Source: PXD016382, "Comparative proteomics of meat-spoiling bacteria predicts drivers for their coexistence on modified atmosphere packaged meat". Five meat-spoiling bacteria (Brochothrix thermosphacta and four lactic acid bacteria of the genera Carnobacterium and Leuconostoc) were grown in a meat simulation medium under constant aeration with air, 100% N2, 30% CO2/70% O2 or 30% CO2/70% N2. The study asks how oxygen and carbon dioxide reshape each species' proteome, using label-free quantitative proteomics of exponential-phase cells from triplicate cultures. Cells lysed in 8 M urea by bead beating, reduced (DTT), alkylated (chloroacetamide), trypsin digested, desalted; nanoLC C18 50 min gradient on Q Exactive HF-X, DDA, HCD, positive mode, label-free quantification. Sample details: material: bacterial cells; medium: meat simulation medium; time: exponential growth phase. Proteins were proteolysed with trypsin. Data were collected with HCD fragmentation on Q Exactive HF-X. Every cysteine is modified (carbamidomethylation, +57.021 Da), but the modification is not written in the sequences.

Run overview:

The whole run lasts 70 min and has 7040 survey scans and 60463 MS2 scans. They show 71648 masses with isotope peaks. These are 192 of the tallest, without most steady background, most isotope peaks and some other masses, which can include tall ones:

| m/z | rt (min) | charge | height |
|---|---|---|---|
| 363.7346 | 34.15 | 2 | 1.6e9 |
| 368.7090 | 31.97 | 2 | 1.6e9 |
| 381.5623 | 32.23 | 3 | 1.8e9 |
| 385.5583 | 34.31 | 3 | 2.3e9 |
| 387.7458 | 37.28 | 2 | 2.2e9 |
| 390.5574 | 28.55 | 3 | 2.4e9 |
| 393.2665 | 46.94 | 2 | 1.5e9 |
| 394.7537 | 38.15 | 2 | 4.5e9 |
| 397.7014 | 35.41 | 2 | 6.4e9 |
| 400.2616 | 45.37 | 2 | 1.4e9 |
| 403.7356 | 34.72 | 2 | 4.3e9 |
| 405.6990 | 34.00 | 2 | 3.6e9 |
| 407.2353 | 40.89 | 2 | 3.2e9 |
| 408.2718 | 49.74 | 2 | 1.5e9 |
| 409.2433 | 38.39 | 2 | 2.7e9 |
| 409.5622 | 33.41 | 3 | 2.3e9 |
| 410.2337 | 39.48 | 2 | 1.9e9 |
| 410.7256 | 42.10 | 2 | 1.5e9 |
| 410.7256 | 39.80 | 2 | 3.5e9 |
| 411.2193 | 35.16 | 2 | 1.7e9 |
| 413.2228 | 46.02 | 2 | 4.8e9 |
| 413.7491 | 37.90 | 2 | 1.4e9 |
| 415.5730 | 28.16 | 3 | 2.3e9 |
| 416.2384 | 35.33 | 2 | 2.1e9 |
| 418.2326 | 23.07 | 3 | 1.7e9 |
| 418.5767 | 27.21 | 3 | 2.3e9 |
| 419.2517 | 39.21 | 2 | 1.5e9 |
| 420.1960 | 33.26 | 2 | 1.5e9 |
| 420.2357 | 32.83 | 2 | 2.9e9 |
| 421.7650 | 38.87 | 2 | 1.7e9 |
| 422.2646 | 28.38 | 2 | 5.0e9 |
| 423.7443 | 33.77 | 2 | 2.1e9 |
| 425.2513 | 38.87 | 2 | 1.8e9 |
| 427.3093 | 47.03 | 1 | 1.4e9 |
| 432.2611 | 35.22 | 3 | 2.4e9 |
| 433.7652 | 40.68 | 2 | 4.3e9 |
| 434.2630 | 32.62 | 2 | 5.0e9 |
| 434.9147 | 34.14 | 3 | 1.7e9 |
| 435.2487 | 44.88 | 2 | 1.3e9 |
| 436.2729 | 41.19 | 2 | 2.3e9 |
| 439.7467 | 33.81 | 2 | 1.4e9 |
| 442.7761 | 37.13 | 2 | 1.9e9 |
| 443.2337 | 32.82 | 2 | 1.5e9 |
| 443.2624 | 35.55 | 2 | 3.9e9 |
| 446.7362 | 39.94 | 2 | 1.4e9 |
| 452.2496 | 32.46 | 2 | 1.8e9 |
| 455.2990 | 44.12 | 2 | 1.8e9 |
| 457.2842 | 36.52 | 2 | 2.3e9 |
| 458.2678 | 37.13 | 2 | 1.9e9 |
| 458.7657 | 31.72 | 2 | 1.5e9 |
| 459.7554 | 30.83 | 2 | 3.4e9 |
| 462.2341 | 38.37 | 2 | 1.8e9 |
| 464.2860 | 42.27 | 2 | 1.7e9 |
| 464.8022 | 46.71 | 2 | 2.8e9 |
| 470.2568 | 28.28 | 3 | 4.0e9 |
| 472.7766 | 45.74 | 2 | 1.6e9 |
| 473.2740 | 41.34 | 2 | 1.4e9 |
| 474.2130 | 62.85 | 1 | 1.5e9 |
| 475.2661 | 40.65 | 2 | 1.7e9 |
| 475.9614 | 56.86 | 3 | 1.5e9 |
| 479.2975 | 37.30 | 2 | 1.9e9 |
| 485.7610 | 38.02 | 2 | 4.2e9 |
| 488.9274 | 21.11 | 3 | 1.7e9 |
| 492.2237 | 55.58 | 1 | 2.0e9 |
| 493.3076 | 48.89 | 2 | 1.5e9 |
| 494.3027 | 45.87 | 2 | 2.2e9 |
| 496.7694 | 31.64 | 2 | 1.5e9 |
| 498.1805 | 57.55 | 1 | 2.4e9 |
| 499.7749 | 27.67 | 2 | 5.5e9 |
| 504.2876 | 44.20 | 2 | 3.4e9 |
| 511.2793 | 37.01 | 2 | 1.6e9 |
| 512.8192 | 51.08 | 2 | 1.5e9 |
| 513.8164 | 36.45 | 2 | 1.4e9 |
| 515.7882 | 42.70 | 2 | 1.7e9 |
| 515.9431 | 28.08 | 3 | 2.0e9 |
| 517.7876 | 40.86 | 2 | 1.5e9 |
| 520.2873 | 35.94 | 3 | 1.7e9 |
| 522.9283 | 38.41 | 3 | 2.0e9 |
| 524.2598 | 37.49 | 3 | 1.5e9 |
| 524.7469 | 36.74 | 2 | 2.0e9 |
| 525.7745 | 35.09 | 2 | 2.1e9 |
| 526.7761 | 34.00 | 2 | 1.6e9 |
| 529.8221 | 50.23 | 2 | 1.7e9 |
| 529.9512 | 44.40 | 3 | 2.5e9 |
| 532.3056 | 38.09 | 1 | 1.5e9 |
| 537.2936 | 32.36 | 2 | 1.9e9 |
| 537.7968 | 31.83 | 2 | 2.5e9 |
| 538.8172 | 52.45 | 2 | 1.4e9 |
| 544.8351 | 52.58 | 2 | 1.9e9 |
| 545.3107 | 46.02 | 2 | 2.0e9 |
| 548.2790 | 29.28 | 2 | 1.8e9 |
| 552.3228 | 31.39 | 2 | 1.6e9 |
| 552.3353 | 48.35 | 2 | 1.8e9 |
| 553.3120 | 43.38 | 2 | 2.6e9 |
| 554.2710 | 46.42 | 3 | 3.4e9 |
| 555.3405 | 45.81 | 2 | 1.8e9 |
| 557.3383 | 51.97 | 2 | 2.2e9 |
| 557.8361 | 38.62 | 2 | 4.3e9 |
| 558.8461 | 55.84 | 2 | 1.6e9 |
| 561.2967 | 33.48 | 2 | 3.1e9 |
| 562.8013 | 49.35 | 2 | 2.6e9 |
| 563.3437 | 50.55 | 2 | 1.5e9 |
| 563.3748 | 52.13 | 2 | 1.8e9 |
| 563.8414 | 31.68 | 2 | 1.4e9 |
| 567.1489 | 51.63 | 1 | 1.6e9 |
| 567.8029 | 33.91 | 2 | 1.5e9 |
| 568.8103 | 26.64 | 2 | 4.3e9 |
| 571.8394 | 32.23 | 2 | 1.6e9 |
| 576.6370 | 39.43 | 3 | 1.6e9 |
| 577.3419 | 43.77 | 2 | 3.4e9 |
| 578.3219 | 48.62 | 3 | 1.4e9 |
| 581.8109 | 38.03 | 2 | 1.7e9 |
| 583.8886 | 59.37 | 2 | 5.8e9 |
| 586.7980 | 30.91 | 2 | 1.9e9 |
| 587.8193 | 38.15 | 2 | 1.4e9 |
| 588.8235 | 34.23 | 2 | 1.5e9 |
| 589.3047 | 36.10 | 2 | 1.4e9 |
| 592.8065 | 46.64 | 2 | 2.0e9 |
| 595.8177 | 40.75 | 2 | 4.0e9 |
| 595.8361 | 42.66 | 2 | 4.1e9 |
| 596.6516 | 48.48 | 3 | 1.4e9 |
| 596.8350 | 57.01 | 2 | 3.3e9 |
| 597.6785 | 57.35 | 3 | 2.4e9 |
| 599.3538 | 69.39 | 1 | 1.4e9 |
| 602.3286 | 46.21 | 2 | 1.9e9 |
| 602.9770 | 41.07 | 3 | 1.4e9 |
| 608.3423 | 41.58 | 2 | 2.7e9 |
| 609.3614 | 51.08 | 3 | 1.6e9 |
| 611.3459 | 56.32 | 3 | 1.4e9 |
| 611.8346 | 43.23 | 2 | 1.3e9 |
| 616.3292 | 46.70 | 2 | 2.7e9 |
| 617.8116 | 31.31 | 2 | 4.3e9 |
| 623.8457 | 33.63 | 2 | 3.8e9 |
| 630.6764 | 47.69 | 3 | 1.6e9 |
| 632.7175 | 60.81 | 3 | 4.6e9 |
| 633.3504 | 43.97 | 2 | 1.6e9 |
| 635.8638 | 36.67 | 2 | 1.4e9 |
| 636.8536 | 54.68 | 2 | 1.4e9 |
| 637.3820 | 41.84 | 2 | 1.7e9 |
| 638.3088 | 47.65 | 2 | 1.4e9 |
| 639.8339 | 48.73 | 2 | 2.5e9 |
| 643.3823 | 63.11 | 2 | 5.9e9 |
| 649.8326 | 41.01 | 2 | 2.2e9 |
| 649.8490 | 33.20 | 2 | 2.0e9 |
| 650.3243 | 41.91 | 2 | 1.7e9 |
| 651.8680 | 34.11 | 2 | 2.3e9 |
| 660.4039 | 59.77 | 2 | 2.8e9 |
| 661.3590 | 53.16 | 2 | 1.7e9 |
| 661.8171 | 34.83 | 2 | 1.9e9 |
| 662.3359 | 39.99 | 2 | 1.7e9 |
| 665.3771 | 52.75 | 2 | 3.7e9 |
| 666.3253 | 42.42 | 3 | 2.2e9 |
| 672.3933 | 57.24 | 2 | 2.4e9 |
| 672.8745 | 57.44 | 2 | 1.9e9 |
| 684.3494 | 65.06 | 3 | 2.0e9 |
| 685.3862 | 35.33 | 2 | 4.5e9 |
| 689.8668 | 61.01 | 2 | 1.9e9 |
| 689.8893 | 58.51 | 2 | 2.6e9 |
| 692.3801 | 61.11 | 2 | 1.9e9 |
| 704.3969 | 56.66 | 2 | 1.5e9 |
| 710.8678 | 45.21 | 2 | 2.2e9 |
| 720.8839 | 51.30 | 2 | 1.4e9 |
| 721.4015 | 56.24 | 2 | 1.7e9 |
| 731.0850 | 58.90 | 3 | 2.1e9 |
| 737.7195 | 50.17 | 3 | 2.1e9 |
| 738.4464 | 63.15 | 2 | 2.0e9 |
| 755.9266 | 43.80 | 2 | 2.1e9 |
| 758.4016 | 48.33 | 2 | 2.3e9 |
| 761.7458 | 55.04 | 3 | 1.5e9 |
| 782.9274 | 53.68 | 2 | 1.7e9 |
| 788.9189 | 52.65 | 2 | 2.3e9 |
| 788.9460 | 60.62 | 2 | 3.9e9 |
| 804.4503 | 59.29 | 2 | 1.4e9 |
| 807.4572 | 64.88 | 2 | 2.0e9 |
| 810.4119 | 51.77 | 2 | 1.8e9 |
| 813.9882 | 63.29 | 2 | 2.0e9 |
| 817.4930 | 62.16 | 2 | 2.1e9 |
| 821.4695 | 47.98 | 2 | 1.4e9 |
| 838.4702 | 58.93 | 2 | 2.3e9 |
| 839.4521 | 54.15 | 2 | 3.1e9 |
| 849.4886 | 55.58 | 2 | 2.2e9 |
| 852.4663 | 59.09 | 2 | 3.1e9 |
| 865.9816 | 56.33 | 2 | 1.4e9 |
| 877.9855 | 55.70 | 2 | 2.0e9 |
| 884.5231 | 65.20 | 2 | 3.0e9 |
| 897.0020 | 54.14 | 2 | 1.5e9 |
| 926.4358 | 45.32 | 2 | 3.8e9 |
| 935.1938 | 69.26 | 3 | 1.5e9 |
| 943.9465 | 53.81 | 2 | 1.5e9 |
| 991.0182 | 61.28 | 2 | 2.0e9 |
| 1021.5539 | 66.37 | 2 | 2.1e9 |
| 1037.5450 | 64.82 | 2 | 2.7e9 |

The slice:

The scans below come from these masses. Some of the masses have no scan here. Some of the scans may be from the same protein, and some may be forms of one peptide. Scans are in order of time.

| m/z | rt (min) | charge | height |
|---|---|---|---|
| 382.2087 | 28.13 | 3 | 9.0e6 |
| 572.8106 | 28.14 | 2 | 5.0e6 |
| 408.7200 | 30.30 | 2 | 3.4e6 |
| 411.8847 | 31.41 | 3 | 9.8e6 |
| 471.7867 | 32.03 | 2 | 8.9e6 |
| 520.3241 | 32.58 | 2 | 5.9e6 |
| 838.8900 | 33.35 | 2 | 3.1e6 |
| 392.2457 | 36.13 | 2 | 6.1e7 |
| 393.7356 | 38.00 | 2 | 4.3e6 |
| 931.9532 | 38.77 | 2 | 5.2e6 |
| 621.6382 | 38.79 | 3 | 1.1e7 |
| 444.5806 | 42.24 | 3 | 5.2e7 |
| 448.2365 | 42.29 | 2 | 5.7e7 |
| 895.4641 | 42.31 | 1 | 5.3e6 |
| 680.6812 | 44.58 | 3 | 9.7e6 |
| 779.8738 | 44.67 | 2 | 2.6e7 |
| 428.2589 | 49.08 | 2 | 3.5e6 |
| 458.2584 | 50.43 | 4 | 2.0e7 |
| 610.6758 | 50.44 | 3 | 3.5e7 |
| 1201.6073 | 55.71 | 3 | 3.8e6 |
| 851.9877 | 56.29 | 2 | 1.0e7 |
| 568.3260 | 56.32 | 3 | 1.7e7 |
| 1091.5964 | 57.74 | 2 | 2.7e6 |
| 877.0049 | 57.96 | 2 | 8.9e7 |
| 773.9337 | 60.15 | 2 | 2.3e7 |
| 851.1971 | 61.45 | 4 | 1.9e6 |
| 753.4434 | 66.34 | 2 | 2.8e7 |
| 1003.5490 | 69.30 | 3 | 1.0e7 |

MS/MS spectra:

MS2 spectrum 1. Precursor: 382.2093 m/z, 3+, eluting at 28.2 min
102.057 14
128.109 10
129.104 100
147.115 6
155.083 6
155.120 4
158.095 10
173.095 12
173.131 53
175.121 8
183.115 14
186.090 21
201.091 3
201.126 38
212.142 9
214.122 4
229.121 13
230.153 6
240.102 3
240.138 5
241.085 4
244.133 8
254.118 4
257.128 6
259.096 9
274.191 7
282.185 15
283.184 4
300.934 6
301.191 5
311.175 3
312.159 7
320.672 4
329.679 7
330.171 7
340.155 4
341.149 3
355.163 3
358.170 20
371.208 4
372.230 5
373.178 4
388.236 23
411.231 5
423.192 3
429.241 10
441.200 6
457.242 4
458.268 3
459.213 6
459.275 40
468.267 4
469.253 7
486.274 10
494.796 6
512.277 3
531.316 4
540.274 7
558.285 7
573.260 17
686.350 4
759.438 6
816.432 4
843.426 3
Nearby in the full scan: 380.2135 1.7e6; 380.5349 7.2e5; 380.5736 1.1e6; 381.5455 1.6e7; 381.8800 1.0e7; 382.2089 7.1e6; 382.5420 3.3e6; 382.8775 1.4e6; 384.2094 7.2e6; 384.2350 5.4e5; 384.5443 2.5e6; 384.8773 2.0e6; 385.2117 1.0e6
ID: AEKDEIANVR (very high)
Source protein: Chaperone protein ClpB (clpB, A0A1D2LWE4)
Identified fragments: immonium E (102.057), y1-NH3 (158.095), a2 (173.095), y1 (175.121), b2 (201.091), y2 (274.191), a3 (301.191), b3-H2O (311.175), b3-NH3 (312.159), y3-NH3 (371.208), internal-EKD (373.178), y3 (388.236), y4 (459.275), b5 (573.260), b6 (686.350), y7 (816.432)

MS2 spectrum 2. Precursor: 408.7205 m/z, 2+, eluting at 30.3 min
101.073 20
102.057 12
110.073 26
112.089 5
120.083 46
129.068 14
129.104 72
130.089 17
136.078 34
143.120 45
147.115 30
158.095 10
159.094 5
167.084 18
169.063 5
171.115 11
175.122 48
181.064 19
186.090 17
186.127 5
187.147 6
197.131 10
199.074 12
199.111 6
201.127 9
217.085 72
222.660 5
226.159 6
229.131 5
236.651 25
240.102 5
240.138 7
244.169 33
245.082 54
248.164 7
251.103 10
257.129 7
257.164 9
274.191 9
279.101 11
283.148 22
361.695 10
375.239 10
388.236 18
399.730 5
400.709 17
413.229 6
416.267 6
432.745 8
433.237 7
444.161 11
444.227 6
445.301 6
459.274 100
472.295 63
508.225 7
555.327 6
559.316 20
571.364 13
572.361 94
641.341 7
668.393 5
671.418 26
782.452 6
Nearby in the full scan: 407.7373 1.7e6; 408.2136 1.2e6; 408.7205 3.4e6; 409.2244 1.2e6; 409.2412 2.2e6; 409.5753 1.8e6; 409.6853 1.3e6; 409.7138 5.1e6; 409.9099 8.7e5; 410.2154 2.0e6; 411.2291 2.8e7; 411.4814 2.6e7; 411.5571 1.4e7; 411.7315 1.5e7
Relative to scan 1, this peptide measures about 328.18 Da lighter. Shared peaks include scan 1's y1, y2, y3 and y4. Shifted by that mass: that scan's b5 to 245.082 (b2 here).
ID: DEIANVR (very high)
Source protein: Chaperone protein ClpB (clpB, A0A1D2LWE4)
Identified fragments: immonium E (102.057), immonium R-NH3 (112.089), y1-NH3 (158.095), y1 (175.122), a2 (217.085), b2 (245.082), y2-NH3 (257.164), y2 (274.191), y3 (388.236), y4 (459.274), y5 (572.361)

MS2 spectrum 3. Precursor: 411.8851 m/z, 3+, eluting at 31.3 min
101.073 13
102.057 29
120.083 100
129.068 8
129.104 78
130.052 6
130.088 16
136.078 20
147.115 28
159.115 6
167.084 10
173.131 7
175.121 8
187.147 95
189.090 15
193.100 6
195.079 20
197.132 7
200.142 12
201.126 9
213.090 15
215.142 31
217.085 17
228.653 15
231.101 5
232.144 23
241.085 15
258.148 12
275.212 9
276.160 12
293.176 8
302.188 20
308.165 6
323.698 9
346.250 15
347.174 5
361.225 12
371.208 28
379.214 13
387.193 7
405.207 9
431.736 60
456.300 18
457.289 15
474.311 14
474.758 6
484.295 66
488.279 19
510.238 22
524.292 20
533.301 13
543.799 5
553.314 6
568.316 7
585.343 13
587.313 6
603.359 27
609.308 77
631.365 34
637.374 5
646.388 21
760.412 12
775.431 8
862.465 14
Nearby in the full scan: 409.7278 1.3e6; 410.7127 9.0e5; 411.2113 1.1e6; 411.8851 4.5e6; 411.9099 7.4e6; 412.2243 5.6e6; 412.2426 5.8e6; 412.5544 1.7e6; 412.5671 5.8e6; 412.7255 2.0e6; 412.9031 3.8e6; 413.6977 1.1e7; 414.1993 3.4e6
ID: EELSELKEEK (very high)
Source protein: Chaperone protein ClpB (clpB, A0A1D2LWE4)
Identified fragments: a1 (102.057), y1-H2O (129.104), y1-NH3 (130.088), y1 (147.115), a2 (231.101), b2-H2O (241.085), y2-H2O (258.148), y2 (276.160), y5++ (323.698), y6-H2O++ (379.214), y3-H2O (387.193), y3 (405.207), y7++ (431.736), y8++ (488.279), y4 (533.301), y9-H2O++ (543.799), y5 (646.388), y6 (775.431), y7 (862.465)

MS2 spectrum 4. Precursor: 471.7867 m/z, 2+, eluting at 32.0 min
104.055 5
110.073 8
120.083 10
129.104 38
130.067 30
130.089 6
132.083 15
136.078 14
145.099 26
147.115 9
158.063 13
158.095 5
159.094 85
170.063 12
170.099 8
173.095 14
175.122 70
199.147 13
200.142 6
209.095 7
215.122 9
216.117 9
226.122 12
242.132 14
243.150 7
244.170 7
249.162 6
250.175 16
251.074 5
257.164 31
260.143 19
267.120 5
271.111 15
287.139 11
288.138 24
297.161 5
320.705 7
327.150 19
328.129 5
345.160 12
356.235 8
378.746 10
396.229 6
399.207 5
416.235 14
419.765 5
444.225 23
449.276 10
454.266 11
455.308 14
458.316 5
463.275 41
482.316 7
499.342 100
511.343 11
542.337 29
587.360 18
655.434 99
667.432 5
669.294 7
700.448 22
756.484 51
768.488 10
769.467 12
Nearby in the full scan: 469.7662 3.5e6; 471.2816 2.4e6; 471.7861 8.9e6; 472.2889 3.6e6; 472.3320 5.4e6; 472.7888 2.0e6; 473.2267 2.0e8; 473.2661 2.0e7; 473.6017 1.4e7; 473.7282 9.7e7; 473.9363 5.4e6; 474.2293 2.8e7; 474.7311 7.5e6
ID: WTGVPVKR (very high)
Source protein: Chaperone protein ClpB (clpB, A0A1D2LWE4)
Identified fragments: y1-NH3 (158.095), immonium W (159.094), y1 (175.122), y4++ (250.175), a2 (260.143), b2 (288.138), b3-H2O (327.150), b3 (345.160), y7++ (378.746), precursor-NH3++ (463.275), y4-NH3 (482.316), y4 (499.342), y6 (655.434), y7 (756.484)

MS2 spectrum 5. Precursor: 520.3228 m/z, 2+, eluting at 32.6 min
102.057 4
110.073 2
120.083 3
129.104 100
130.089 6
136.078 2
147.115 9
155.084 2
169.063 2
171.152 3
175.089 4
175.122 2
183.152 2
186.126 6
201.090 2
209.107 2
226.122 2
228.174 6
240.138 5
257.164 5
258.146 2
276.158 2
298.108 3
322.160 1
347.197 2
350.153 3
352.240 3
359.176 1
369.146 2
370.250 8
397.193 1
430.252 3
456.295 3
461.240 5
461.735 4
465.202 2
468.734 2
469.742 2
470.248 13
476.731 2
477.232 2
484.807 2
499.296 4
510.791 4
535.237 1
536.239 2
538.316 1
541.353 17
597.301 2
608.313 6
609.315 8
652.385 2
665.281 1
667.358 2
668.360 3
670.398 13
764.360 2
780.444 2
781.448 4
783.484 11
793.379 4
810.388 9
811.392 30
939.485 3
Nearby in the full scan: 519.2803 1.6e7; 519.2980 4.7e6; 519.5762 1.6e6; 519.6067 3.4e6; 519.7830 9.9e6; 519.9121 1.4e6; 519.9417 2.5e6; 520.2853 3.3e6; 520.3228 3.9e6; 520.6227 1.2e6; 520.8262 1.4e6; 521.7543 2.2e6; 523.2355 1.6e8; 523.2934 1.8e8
ID: AGKIEPVIGR (very high)
Source protein: Chaperone protein ClpB (clpB, A0A1D2LWE4)
Identified fragments: immonium E (102.057), y1 (175.122), b3-NH3 (240.138), b3 (257.164), b4-H2O (352.240), b4 (370.250), y8++ (456.295), y9++ (484.807), b5 (499.296), y5 (541.353), y6-H2O (652.385), y6 (670.398), y7 (783.484)

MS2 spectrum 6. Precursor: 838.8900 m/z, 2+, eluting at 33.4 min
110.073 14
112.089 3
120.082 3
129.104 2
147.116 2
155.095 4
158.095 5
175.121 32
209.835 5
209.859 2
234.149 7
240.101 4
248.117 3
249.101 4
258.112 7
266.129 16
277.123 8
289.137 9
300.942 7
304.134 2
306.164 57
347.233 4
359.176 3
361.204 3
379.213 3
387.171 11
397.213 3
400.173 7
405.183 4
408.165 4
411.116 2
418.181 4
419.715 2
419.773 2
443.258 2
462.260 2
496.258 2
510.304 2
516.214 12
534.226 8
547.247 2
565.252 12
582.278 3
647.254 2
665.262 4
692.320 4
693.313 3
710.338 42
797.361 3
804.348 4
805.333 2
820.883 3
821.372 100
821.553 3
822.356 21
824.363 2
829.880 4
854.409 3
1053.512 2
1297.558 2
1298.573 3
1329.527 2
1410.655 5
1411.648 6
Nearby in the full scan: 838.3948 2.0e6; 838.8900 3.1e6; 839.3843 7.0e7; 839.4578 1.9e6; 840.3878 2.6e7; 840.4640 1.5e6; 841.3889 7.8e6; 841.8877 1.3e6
ID: HQLEDAEN[+0.9840]NYDLSK (very low); HQLEDAENN[+0.9840]YDLSK (very low); HQLEDAENNYDLSK via the M+1 peak (very low)
Source protein: Chaperone protein ClpB (clpB, A0A1D2LWE4), if the peptide is right
Identified fragments, assuming the first: immonium H (110.073), y1-H2O (129.104), y1 (147.116), y2 (234.149), b2-H2O (248.117), b2-NH3 (249.101), b2 (266.129), y3 (347.233), b3-H2O (361.204), b3 (379.213), y4 (462.260), precursor-H2O++ (829.880), y7 (854.409), y11 (1298.573), y12 (1411.648)

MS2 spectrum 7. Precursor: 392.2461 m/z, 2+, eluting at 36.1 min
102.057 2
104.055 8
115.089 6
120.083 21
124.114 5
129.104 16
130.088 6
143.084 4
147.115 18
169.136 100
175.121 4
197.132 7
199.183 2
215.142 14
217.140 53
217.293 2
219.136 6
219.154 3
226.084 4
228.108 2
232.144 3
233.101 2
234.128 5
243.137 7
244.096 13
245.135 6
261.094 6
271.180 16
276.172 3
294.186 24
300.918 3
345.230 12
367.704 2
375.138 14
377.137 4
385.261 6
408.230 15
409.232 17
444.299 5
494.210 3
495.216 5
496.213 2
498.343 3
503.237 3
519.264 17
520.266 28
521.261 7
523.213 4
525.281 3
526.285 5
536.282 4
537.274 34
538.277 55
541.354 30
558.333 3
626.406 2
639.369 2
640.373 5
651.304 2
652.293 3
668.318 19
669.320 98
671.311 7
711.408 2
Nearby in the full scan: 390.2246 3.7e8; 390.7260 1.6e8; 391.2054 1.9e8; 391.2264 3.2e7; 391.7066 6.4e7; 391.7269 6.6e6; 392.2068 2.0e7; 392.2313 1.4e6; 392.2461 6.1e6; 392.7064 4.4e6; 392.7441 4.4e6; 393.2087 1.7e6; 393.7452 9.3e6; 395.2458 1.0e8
Relative to scan 5, this peptide measures about 256.15 Da lighter. Shared peaks include that scan's y1 and y5. Moved by the same mass: that scan's b5 to 243.137 (b2 here).
ID: IEPVIGR (high)
Source protein: Chaperone protein ClpB (clpB, A0A1D2LWE4)
Identified fragments: immonium E (102.057), y1 (175.121), a2 (215.142), y2 (232.144), b2 (243.137), y5++ (271.180), y3 (345.230), y4 (444.299), y5 (541.354)

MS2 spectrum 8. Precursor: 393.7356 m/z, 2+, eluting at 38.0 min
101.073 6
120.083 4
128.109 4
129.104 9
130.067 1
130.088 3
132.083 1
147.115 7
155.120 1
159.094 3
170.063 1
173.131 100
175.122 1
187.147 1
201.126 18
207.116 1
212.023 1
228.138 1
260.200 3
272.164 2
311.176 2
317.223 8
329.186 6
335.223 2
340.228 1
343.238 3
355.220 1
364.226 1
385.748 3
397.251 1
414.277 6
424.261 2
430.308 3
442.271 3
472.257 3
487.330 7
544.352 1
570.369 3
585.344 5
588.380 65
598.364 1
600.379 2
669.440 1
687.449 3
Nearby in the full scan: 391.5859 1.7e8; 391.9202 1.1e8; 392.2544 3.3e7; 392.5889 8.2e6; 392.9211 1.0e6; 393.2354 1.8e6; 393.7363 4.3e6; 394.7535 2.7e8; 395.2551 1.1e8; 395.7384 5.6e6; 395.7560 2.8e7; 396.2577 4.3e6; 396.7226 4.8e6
ID: WTGVPVK (high)
Source protein: Chaperone protein ClpB (clpB, A0A1D2LWE4)
Identified fragments: y1-NH3 (130.088), y1 (147.115), immonium W (159.094), y3 (343.238), y6 (600.379)

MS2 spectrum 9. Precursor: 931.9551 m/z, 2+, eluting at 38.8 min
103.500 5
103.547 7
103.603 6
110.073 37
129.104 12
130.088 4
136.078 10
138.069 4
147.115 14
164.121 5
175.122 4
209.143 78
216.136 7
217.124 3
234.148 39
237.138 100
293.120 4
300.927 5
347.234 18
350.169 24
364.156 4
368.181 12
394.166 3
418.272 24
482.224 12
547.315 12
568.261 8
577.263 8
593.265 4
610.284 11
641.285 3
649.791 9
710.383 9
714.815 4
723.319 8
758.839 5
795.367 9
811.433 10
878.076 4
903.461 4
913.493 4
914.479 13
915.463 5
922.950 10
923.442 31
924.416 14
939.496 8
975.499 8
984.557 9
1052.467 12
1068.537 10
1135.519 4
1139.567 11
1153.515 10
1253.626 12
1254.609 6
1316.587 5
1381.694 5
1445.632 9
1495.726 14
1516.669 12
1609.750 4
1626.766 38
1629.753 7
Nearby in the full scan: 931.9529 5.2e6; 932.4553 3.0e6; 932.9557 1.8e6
ID: HVMNQNAEQTYEALSK (very high)
Source protein: Chaperone protein ClpB (clpB, A0A1D2LWE4)
Identified fragments: immonium H (110.073), y1-H2O (129.104), y1-NH3 (130.088), immonium Y (136.078), y1 (147.115), a2 (209.143), y2-H2O (216.136), y2-NH3 (217.124), y2 (234.148), b2 (237.138), internal-YE (293.120), y3 (347.234), b3-H2O (350.169), internal-YEA (364.156), b3 (368.181), internal-TYE (394.166), y4 (418.272), b4 (482.224), y5 (547.315), b10-H2O++ (568.261), b10++ (577.263), b5-NH3 (593.265), b5 (610.284), b11-H2O++ (649.791), y6 (710.383), b12++ (723.319), b13++ (758.839), b7 (795.367), y7 (811.433), precursor-H2O++ (922.950), precursor-NH3++ (923.442), b8 (924.416), y8 (939.496), b9 (1052.467), y9 (1068.537), b10-H2O (1135.519), y10 (1139.567), b10 (1153.515), y11 (1253.626), b11 (1316.587), b12 (1445.632), y13 (1495.726), b13 (1516.669), y14-NH3 (1609.750), y14 (1626.766), b14 (1629.753)

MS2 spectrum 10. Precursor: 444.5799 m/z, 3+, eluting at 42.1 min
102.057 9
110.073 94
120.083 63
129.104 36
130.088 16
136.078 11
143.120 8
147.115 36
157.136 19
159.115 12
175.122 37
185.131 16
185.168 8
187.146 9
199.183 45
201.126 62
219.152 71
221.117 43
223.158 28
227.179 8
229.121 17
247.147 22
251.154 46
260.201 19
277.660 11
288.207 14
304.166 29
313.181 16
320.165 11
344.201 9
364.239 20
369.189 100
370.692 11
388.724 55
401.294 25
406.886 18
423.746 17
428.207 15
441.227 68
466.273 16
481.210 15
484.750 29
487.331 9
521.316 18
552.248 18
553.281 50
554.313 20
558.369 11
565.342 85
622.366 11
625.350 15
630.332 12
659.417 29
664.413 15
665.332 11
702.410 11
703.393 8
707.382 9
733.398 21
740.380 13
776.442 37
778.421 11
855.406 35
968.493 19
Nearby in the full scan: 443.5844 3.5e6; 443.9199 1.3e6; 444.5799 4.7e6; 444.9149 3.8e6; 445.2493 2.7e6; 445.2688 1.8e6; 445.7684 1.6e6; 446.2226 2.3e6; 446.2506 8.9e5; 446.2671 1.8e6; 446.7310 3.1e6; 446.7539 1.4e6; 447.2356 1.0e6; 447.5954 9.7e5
ID: LLHLDDALHER (very high)
Source protein: Chaperone protein ClpB (clpB, A0A1D2LWE4)
Identified fragments: immonium E (102.057), immonium H (110.073), y1 (175.122), a2 (199.183), y3++ (221.117), b2 (227.179), y4++ (277.660), y2 (304.166), y5++ (313.181), b3 (364.239), y9+++ (369.189), y6++ (370.692), y10+++ (406.886), y7++ (428.207), y3 (441.227), internal-HLDD (481.210), y8++ (484.750), y9++ (553.281), y4 (554.313), y5 (625.350), b6 (707.382), y6 (740.380), b7 (778.421), y7 (855.406), y8 (968.493)

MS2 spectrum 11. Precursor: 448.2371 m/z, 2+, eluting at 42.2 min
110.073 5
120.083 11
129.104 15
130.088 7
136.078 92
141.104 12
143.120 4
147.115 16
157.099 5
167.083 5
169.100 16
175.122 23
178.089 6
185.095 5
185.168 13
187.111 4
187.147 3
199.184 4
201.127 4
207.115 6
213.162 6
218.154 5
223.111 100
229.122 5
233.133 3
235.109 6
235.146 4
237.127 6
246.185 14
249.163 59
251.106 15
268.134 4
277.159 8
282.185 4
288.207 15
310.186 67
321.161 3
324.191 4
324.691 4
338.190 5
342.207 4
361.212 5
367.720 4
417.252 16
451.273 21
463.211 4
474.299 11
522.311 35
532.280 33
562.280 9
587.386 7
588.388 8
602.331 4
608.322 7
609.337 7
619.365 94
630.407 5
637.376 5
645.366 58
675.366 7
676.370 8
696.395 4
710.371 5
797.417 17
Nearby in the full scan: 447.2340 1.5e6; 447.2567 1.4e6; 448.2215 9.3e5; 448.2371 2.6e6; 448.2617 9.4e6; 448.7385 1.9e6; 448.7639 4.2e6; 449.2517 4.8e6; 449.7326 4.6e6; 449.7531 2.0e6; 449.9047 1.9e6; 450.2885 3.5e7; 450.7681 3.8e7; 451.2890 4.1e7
ID: SYIDELR (very high)
Source protein: Chaperone protein ClpB (clpB, A0A1D2LWE4)
Identified fragments: immonium Y (136.078), y1 (175.122), a2 (223.111), b2 (251.106), y2 (288.207), y3 (417.252), y4 (532.280), y5 (645.366)

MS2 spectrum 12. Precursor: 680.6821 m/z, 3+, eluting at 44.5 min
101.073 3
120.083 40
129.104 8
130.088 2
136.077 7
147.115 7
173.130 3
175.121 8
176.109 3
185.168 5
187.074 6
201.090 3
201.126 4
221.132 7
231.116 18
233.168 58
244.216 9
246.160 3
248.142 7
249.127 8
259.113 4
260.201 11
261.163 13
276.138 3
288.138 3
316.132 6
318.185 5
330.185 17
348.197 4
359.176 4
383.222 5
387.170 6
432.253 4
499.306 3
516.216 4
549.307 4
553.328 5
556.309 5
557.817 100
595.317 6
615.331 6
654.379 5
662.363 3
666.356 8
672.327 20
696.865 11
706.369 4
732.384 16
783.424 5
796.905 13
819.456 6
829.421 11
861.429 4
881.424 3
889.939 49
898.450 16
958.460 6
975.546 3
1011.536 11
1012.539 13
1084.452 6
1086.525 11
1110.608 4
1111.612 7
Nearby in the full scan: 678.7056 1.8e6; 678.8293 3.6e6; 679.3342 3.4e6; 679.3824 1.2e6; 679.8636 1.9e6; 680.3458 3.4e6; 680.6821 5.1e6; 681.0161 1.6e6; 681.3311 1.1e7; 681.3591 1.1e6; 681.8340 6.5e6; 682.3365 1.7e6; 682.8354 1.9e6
ID: FIGEEAYDPAYGARPLNR via the M+1 peak (very high)
Source protein: Chaperone protein ClpB (clpB, A0A1D2LWE4)
Identified fragments: immonium F (120.083), immonium Y (136.077), y1 (175.121), internal-GE (187.074), internal-EA (201.090), a2 (233.168), b2 (261.163), b3 (318.185), y4 (499.306), y10-NH3++ (549.307), y10++ (557.817), y11++ (615.331), y12++ (696.865), y13++ (732.384), y14++ (796.905), y15++ (861.429), y16-NH3++ (881.424), y16++ (889.939)

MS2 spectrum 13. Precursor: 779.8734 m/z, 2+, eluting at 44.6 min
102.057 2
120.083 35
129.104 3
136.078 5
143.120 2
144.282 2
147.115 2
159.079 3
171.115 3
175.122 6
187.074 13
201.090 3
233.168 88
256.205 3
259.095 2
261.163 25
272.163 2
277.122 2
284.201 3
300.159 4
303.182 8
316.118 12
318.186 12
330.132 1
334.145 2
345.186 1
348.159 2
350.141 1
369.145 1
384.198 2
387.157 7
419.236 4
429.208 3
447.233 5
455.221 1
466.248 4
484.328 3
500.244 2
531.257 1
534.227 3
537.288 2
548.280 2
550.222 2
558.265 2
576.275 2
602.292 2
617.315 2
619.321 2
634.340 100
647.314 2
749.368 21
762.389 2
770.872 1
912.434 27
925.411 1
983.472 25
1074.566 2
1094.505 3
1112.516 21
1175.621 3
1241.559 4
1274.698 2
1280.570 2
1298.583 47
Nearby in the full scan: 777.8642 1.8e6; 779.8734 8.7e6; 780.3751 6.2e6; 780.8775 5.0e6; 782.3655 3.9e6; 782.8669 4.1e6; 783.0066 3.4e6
ID: FIGEEAYDPAYGAR (very high)
Source protein: Chaperone protein ClpB (clpB, A0A1D2LWE4)
Identified fragments: immonium E (102.057), immonium F (120.083), immonium Y (136.078), internal-IG-CO (143.120), internal-GE-CO (159.079), internal-IG (171.115), y1 (175.122), internal-GE (187.074), internal-EA (201.090), a2 (233.168), internal-EE (259.095), b2 (261.163), internal-IGE (300.159), y3 (303.182), internal-GEE (316.118), b3 (318.186), internal-EEA (330.132), internal-AYD (350.141), internal-GEEA (387.157), a4 (419.236), b4 (447.233), y4 (466.248), y5 (537.288), a5 (548.280), b5-H2O (558.265), b5 (576.275), y6-NH3 (617.315), a6 (619.321), y6 (634.340), b6 (647.314), y7 (749.368), precursor-H2O++ (770.872), y8 (912.434), b8 (925.411), y9 (983.472), y10-H2O (1094.505), y10 (1112.516), y11 (1241.559), y12-H2O (1280.570), y12 (1298.583)

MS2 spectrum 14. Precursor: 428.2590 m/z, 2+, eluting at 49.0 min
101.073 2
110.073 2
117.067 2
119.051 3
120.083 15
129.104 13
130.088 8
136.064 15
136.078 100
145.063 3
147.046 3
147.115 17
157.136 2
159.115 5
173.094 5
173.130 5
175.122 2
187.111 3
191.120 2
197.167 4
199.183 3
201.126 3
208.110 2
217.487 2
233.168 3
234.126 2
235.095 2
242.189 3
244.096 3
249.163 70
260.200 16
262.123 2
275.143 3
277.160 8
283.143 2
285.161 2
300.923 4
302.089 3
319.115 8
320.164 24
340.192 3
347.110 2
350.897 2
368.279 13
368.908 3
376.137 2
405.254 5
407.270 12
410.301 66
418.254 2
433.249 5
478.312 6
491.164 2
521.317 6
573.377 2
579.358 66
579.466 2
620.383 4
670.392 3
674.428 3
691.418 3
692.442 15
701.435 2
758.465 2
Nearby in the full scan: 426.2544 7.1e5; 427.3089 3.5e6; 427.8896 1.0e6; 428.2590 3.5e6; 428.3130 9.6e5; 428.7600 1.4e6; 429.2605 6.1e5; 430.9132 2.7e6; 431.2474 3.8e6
ID: YITAFLK (very high)
Source protein: AB hydrolase-1 domain-containing protein (BTBSAS_120035, A0A2X0QE43)
Identified fragments: immonium F (120.083), y1-H2O (129.104), y1-NH3 (130.088), immonium Y (136.078), y1 (147.115), internal-TA (173.094), y2-H2O (242.189), a2 (249.163), y2 (260.200), b2 (277.160), internal-TAF (320.164), y3 (407.270), internal-ITAF (433.249), y4 (478.312), y5 (579.358), y6-H2O (674.428), y6 (692.442)

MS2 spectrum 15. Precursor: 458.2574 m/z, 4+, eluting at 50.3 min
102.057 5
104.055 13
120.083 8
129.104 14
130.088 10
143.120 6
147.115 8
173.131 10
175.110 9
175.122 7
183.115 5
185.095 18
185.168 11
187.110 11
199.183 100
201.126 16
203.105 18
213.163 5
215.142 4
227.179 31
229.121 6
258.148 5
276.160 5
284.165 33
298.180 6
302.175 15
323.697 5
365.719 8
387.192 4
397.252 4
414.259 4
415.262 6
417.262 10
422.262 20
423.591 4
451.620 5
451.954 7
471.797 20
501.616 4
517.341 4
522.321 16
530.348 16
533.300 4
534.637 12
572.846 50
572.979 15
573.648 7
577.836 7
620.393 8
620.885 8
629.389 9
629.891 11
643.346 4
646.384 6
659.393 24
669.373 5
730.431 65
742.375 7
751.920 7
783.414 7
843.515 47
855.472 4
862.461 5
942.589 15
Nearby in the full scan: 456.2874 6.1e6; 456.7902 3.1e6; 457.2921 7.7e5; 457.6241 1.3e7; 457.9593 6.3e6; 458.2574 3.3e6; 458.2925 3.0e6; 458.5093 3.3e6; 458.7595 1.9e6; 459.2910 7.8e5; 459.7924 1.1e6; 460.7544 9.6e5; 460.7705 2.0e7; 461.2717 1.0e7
Relative to scan 3, this peptide measures about 596.37 Da heavier. The peaks in common include that scan's y1, y2, y4, y5, y5++ and y7.
ID: LDVLREELSELKEEK (very high)
Source protein: Chaperone protein ClpB (clpB, A0A1D2LWE4)
Identified fragments: immonium E (102.057), y1-H2O (129.104), y1-NH3 (130.088), y1 (147.115), a2 (201.126), y3++ (203.105), b2 (229.121), y2-H2O (258.148), y2 (276.160), y5++ (323.697), y3-H2O (387.192), y12+++ (501.616), y4 (533.300), y13+++ (534.637), y14+++ (572.979), y5 (646.384), y12++ (751.920), b7 (855.472), y7 (862.461)
Further peaks fit a co-eluting peptide: LLTTVIAEINKR/3 at m/z 457.62, with y1 (175.122), b2 (227.179), y3 (417.262), y4 (530.348), y5 (659.393), y6 (730.431), y7 (843.515), y8 (942.589)

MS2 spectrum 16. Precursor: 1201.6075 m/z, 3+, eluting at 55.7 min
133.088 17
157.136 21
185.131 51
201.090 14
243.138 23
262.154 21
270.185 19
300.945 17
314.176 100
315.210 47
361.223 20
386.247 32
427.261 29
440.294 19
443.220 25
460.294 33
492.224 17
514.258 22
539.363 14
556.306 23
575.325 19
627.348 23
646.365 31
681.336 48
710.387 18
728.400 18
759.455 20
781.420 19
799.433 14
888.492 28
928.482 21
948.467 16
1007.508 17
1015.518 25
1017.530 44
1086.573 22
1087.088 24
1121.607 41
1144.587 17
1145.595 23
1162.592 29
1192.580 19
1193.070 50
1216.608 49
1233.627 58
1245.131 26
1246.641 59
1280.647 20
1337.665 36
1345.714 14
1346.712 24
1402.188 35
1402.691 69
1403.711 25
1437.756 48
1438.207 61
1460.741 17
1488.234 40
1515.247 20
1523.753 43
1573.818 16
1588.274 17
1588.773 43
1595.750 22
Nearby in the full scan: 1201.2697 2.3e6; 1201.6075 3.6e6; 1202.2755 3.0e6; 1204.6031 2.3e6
ID: LAELEATAENASDDNRLVQESVTQEEIADVVSR via the M+1 peak (very high)
Source protein: Chaperone protein ClpB (clpB, A0A1D2LWE4)
Identified fragments: a2 (157.136), b2 (185.131), internal-AE (201.090), internal-EL (243.138), y2 (262.154), b3 (314.176), y3 (361.223), b4 (427.261), internal-AELE (443.220), y4 (460.294), b5 (556.306), y5 (575.325), b6 (627.348), y6 (646.365), b7-H2O (710.387), b8-H2O (781.420), b8 (799.433), y8 (888.492), b9 (928.482), b18-NH3++ (948.467), y9 (1017.530), y19++ (1086.573), y10 (1145.595), y22++ (1245.131), y11 (1246.641), y23++ (1280.647), y24++ (1337.665), y12 (1345.714), y12 iso1 (1346.712), y25++ (1402.188), y25++ iso1 (1402.691), y27++ (1488.234), y28-NH3++ (1515.247), y28++ (1523.753), y29++ (1588.274), y29++ iso1 (1588.773)

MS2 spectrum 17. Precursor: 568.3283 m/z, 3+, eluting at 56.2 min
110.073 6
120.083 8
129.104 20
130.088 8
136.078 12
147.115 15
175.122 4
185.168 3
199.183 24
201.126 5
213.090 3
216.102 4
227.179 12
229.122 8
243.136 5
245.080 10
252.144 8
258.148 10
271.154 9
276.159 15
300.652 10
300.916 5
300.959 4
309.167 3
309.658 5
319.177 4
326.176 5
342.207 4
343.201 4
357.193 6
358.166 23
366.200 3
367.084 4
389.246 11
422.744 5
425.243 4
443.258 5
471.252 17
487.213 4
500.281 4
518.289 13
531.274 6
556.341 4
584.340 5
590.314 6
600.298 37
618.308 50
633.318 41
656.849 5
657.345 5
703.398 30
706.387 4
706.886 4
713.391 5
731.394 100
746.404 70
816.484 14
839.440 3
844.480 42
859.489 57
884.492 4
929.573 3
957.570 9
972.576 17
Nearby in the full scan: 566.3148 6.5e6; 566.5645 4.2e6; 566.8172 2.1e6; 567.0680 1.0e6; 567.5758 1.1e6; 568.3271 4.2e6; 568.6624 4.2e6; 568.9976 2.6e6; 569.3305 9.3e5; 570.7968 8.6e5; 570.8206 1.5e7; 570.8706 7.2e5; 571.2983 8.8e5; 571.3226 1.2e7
ID: RNPYSIILLDEIEK (very high)
Source protein: Chaperone protein ClpB (clpB, A0A1D2LWE4)
Identified fragments: y1-H2O (129.104), y1-NH3 (130.088), immonium Y (136.078), y1 (147.115), internal-II-CO (199.183), internal-SI (201.126), internal-II (227.179), internal-LD (229.122), internal-EI (243.136), internal-DE (245.080), y2-H2O (258.148), b2 (271.154), y2 (276.159), b5-H2O++ (300.652), b5++ (309.658), internal-LLD (342.207), b6-H2O++ (357.193), internal-LDE (358.166), b6++ (366.200), y3 (389.246), b7++ (422.744), internal-LLDE (471.252), internal-DEIE (487.213), y4-H2O (500.281), y4 (518.289), b4 (531.274), b10-H2O++ (584.340), a5 (590.314), b5-H2O (600.298), b5 (618.308), y5 (633.318), a6 (703.398), b6 (731.394), y6 (746.404), a7 (816.484), b7 (844.480), y7 (859.489), a8 (929.573), b8 (957.570), y8 (972.576)

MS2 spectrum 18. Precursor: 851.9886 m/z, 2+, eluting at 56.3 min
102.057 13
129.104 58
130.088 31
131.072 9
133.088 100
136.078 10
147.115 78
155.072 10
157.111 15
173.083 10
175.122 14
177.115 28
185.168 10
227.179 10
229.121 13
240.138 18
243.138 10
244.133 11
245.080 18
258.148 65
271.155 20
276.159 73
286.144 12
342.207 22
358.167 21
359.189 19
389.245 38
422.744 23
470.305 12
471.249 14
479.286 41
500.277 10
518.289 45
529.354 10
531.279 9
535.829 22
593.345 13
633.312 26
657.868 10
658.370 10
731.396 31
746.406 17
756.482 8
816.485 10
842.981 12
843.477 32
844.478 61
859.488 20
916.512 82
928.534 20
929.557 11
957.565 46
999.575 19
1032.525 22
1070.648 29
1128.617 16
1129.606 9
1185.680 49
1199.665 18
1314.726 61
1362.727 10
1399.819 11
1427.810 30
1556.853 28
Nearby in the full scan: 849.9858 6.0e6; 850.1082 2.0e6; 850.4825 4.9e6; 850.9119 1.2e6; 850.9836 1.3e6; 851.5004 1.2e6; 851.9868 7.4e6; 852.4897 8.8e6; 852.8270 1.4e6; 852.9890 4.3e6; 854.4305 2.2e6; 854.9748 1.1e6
The same neutral mass as scan 17, in a different charge state and at about the same time. Shared peaks include that scan's b8, y1, y2, y3, y4, y5, y6 and y7.
ID: RNPYSIILLDEIEK (very high)
Source protein: Chaperone protein ClpB (clpB, A0A1D2LWE4)
Identified fragments: immonium E (102.057), y1-H2O (129.104), y1-NH3 (130.088), immonium Y (136.078), y1 (147.115), internal-II (227.179), internal-LD (229.121), internal-EI (243.138), internal-DE (245.080), y2-H2O (258.148), b2 (271.155), y2 (276.159), internal-LLD (342.207), internal-LDE (358.167), y3 (389.245), b7++ (422.744), internal-LLDE (471.249), b8++ (479.286), y4-H2O (500.277), y4 (518.289), b4 (531.279), b9++ (535.829), b10++ (593.345), y5 (633.312), b11++ (657.868), b11++ iso1 (658.370), b6 (731.396), y6 (746.406), a7 (816.485), precursor-H2O++ (842.981), precursor-NH3++ (843.477), b7 (844.478), y7 (859.488), b8 (957.565), b9 (1070.648), b10 (1185.680), b11 (1314.726), a12 (1399.819), b12 (1427.810), b13 (1556.853)

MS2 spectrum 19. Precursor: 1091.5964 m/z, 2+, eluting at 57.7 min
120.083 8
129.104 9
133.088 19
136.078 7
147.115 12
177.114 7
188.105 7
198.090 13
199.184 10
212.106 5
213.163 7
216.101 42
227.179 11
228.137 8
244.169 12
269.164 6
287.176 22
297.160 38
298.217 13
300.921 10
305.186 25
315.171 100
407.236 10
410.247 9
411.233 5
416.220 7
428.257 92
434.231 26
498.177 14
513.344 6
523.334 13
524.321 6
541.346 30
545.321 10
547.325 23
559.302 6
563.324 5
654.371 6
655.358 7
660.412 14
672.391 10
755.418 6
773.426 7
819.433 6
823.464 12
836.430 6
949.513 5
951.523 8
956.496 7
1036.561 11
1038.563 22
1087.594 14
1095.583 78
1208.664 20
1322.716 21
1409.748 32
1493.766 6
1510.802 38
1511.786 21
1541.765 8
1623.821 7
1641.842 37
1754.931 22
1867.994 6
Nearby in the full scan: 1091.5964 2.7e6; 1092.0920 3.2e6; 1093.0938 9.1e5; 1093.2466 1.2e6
ID: NTVIIMTSNIGSQYLLEGTK (very high)
Source protein: Chaperone protein ClpB (clpB, A0A1D2LWE4)
Identified fragments: y1-H2O (129.104), immonium Y (136.078), y1 (147.115), a2 (188.105), b2-H2O (198.090), internal-II-CO (199.184), internal-VI (213.163), b2 (216.101), internal-II (227.179), internal-NI (228.137), a3 (287.176), b3-H2O (297.160), y3 (305.186), b3 (315.171), b4-H2O (410.247), b4-NH3 (411.233), y4-H2O (416.220), b4 (428.257), y4 (434.231), a5 (513.344), b5-H2O (523.334), b5-NH3 (524.321), b5 (541.346), b6-H2O (654.371), b6-NH3 (655.358), b6 (672.391), b7-H2O (755.418), b7 (773.426), y7 (823.464), y8 (951.523), b9-H2O (956.496), y9 (1038.563), b10 (1087.594), y10 (1095.583), y11 (1208.664), y12 (1322.716), y13 (1409.748), y14-NH3 (1493.766), y14 (1510.802), y15-H2O (1623.821), y15 (1641.842), y16 (1754.931), y17 (1867.994)

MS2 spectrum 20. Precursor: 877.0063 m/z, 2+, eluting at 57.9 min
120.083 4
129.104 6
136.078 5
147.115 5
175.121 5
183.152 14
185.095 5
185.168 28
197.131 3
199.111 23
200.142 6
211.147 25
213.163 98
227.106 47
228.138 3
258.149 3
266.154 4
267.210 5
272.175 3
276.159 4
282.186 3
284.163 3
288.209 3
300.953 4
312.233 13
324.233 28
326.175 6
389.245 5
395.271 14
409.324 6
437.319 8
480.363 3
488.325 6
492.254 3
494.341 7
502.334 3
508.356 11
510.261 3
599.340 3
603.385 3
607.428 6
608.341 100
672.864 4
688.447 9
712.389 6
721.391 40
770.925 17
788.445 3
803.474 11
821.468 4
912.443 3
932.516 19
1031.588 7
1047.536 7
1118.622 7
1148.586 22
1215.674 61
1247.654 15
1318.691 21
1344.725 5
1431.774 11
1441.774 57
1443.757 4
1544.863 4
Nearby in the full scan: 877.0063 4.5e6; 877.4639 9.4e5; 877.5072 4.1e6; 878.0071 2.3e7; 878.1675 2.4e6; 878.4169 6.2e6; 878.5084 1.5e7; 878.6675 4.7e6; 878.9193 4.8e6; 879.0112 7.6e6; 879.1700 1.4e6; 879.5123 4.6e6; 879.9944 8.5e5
ID: VLVPEPSVEDTVSILR (very high)
Source protein: Chaperone protein ClpB (clpB, A0A1D2LWE4)
Identified fragments: y1 (175.121), internal-PS (185.095), a2 (185.168), internal-VP (197.131), internal-PE-CO (199.111), b2 (213.163), internal-PE (227.106), internal-PSV-H2O (266.154), internal-PSV (284.163), y2 (288.209), b3 (312.233), internal-VPE (326.175), y4 (488.325), internal-PEPSV (510.261), y11-H2O++ (599.340), y11++ (608.341), y12++ (672.864), y6 (688.447), y13-H2O++ (712.389), y13++ (721.391), y14++ (770.925), y7 (803.474), y8 (932.516), y9 (1031.588), y10 (1118.622), y11 (1215.674), y12 (1344.725), y13 (1441.774)

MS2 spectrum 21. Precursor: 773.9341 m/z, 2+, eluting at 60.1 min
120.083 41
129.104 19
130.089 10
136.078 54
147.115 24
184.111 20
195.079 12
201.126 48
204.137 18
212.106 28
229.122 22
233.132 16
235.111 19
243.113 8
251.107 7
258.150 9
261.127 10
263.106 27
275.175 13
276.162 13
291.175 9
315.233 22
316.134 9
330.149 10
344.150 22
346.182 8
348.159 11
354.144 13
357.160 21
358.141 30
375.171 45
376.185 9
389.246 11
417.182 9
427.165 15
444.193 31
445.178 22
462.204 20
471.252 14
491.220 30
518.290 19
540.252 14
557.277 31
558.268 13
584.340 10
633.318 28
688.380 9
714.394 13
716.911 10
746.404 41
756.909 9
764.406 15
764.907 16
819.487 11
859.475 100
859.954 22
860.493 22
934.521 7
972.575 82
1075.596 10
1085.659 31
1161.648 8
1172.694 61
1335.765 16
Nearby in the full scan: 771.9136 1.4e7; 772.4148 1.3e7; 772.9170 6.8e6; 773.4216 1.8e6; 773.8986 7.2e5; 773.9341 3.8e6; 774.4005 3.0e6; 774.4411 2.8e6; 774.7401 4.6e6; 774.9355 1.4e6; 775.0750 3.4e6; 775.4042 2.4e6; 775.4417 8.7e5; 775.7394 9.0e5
Compared with scan 18, the neutral mass is about 156.11 Da lighter. Shared peaks include that scan's y1, y2, y3, y4, y5 and y6. Moved by the same mass: scan 18's b4 to 375.171 (b3 here), b7 to 688.380 (b6 here).
ID: NPYSIILLDEIEK (very high)
Source protein: Chaperone protein ClpB (clpB, A0A1D2LWE4)
Identified fragments: y1-H2O (129.104), y1-NH3 (130.089), immonium Y (136.078), y1 (147.115), a2 (184.111), b2-NH3 (195.079), internal-SI (201.126), b2 (212.106), internal-LD (229.122), internal-PY-CO (233.132), internal-YS (251.107), y2-H2O (258.150), internal-PY (261.127), y2 (276.162), internal-PYS-H2O (330.149), internal-PYS (348.159), b3-H2O (357.160), b3-NH3 (358.141), b3 (375.171), y3 (389.246), b4-H2O (444.193), b4-NH3 (445.178), b4 (462.204), internal-LLDE (471.252), y4 (518.290), b5-H2O (557.277), b5-NH3 (558.268), y5 (633.318), b6 (688.380), y12++ (716.911), y6 (746.404), y8 (972.575), y9 (1085.659), y10 (1172.694), y11 (1335.765)
Further peaks fit a co-eluting peptide: FDIDIPSDEKNLDGLNFLAGK/3 at m/z 774.40, with y2 (204.137), b2 (263.106), y3 (275.175), b4 (491.220), y8 (819.487), y11 (1161.648)

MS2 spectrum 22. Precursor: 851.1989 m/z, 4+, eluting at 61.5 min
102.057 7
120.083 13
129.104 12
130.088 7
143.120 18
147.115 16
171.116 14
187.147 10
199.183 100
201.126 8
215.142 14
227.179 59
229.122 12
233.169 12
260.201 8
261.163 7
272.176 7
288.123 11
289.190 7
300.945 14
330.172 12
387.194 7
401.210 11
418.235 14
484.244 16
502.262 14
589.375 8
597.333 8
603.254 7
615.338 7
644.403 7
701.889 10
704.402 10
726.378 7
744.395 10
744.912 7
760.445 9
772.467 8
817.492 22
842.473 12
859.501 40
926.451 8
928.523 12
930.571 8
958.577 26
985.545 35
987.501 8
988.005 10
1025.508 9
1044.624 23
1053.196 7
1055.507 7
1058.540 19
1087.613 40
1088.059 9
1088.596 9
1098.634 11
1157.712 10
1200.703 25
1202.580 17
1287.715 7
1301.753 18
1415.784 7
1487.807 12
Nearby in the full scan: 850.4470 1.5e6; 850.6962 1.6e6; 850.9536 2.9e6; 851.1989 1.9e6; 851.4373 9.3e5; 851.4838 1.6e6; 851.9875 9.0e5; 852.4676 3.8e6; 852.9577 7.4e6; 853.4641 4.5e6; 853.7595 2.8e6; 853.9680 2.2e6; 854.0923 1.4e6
ID: LIVEM[+15.9949]LQHNFSLDDNQAEEINIIDNSLKK via the M+2 peak (moderate); LIVEMLQH[+15.9949]NFSLDDNQAEEINIIDNSLKK via the M+2 peak (very low)
Source protein: AB hydrolase-1 domain-containing protein (BTBSAS_120035, A0A2X0QE43)
Identified fragments, assuming the first: immonium E (102.057), immonium F (120.083), y1-H2O (129.104), y1-NH3 (130.088), y1 (147.115), a2 (199.183), b2 (227.179), y5 (589.375), y16+++ (615.338), y6 (704.402), y7 (817.492), y8 (930.571), y26+++ (1025.508), y9 (1044.624), y27+++ (1058.540), y10 (1157.712), y12 (1415.784)

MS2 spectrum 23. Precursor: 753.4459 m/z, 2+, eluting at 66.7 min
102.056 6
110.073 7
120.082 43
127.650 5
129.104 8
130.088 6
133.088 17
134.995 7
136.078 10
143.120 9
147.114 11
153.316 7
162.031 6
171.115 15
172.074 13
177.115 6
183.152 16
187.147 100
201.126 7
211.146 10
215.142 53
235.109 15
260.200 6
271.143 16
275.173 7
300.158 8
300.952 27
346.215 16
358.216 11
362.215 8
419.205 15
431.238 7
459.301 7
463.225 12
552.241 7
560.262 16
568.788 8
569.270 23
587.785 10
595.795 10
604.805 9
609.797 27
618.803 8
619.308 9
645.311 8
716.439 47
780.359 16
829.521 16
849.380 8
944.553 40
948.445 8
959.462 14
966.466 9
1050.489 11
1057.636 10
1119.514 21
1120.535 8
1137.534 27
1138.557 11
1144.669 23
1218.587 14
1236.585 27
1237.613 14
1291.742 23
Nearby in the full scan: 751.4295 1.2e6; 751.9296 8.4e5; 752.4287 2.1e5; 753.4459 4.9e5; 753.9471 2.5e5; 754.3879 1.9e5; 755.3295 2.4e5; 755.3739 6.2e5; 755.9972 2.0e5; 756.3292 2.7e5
ID: TIFSLDIGSLIAGAK (very high)
Source protein: Chaperone protein ClpB (clpB, A0A1D2LWE4)
Identified fragments: immonium F (120.082), y1-H2O (129.104), y1-NH3 (130.088), internal-IG-CO (143.120), y1 (147.114), internal-IG (171.115), a2 (187.147), y2-NH3 (201.126), b2 (215.142), internal-FS (235.109), y3 (275.173), y4 (346.215), b3 (362.215), b4-H2O (431.238), y5 (459.301), internal-FSLD (463.225), y8 (716.439), y9 (829.521), y10 (944.553), y11 (1057.636), y12 (1144.669), y13 (1291.742)

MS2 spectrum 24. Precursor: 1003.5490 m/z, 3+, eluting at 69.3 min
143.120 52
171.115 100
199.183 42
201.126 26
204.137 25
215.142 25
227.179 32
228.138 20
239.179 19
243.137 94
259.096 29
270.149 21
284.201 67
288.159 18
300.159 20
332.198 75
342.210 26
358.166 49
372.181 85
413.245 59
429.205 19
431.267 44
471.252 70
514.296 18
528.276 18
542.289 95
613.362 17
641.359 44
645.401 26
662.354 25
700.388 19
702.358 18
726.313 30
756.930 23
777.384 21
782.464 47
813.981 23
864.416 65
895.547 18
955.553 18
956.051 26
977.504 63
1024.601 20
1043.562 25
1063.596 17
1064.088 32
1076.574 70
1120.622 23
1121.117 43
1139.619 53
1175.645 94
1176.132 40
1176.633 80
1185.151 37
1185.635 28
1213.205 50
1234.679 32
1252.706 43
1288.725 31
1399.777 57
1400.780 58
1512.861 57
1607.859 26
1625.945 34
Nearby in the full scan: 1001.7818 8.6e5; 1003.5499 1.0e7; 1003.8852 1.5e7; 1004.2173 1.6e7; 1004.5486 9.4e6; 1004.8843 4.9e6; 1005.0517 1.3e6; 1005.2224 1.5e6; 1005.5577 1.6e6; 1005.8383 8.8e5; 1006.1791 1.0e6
ID: AVLEEVQNSEGNIILFIDEIHTIVGAGK (very high)
Source protein: Chaperone protein ClpB (clpB, A0A1D2LWE4)
Identified fragments: a2 (143.120), b2 (171.115), internal-II-CO (199.183), y2 (204.137), internal-TI (215.142), internal-II (227.179), internal-VQ (228.138), internal-LE (243.137), internal-EE (259.096), b3 (284.201), y4 (332.198), internal-VLE (342.210), internal-EEV (358.166), internal-LEE (372.181), b4 (413.245), y5 (431.267), internal-VLEE (471.252), a5 (514.296), b5 (542.289), a6 (613.362), b6 (641.359), y7 (645.401), y13++ (700.388), y14++ (756.930), y8 (782.464), y9 (895.547), y18++ (955.553), y18++ iso1 (956.051), y10 (1024.601), y20++ (1063.596), y21++ (1120.622), y21++ iso1 (1121.117), y11 (1139.619), y22-H2O++ (1175.645), y22-NH3++ (1176.132), y22-NH3++ iso1 (1176.633), y12 (1252.706), y13 (1399.777), y13 iso1 (1400.780), y14 (1512.861), y15 (1625.945)

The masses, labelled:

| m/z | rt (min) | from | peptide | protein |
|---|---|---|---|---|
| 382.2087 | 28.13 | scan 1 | AEKDEIANVR | clpB |
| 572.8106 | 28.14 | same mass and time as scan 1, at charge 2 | AEKDEIANVR | clpB |
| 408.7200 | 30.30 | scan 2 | DEIANVR | clpB |
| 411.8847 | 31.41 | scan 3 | EELSELKEEK | clpB |
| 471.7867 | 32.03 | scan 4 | WTGVPVKR | clpB |
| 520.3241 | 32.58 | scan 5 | AGKIEPVIGR | clpB |
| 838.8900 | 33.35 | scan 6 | HQLEDAEN[+0.9840]NYDLSK (only a guess) | clpB, if the peptide is right |
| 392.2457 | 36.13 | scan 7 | IEPVIGR | clpB |
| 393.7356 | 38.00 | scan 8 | WTGVPVK | clpB |
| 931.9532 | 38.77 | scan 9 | HVMNQNAEQTYEALSK | clpB |
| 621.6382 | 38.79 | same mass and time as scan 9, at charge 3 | HVMNQNAEQTYEALSK | clpB |
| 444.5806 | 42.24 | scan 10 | LLHLDDALHER | clpB |
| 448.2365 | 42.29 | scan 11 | SYIDELR | clpB |
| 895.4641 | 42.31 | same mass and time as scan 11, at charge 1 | SYIDELR | clpB |
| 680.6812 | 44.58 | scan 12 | FIGEEAYDPAYGARPLNR via the M+1 peak | clpB |
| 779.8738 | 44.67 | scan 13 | FIGEEAYDPAYGAR | clpB |
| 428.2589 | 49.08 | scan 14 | YITAFLK | AB hydrolase-1 domain-containing protein (A0A2X0QE43) |
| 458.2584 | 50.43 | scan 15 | LDVLREELSELKEEK | clpB |
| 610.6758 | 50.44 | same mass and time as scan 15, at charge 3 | LDVLREELSELKEEK | clpB |
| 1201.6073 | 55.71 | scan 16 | LAELEATAENASDDNRLVQESVTQEEIADVVSR via the M+1 peak | clpB |
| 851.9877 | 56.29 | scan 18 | RNPYSIILLDEIEK | clpB |
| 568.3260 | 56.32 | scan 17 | RNPYSIILLDEIEK | clpB |
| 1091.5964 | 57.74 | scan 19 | NTVIIMTSNIGSQYLLEGTK | clpB |
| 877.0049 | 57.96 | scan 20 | VLVPEPSVEDTVSILR | clpB |
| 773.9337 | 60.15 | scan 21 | NPYSIILLDEIEK | clpB |
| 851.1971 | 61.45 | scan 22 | LIVEM[+15.9949]LQHNFSLDDNQAEEINIIDNSLKK via the M+2 peak (site uncertain) | AB hydrolase-1 domain-containing protein (A0A2X0QE43) |
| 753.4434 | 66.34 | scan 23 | TIFSLDIGSLIAGAK | clpB |
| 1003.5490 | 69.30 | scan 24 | AVLEEVQNSEGNIILFIDEIHTIVGAGK | clpB |

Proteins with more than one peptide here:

- Scans 1, 2, 3, 4, 5, 7, 8, 9, 10, 11, 12, 13, 15, 16, 17, 18, 19, 20, 21, 23 and 24: 20 peptides of Chaperone protein ClpB (clpB, A0A1D2LWE4). These scans cover residues 147-162, 173-182, 235-249, 260-287, 335-350, 440-454, 463-472, 476-482, 512-552, 561-571, 670-683, 713-732 and 805-822 of its 862 residues. Scan 6 may belong here too.
- Scans 14 and 22: 2 peptides of AB hydrolase-1 domain-containing protein (BTBSAS_120035, A0A2X0QE43). These scans cover residues 168-196 and 253-259 of its 262 residues.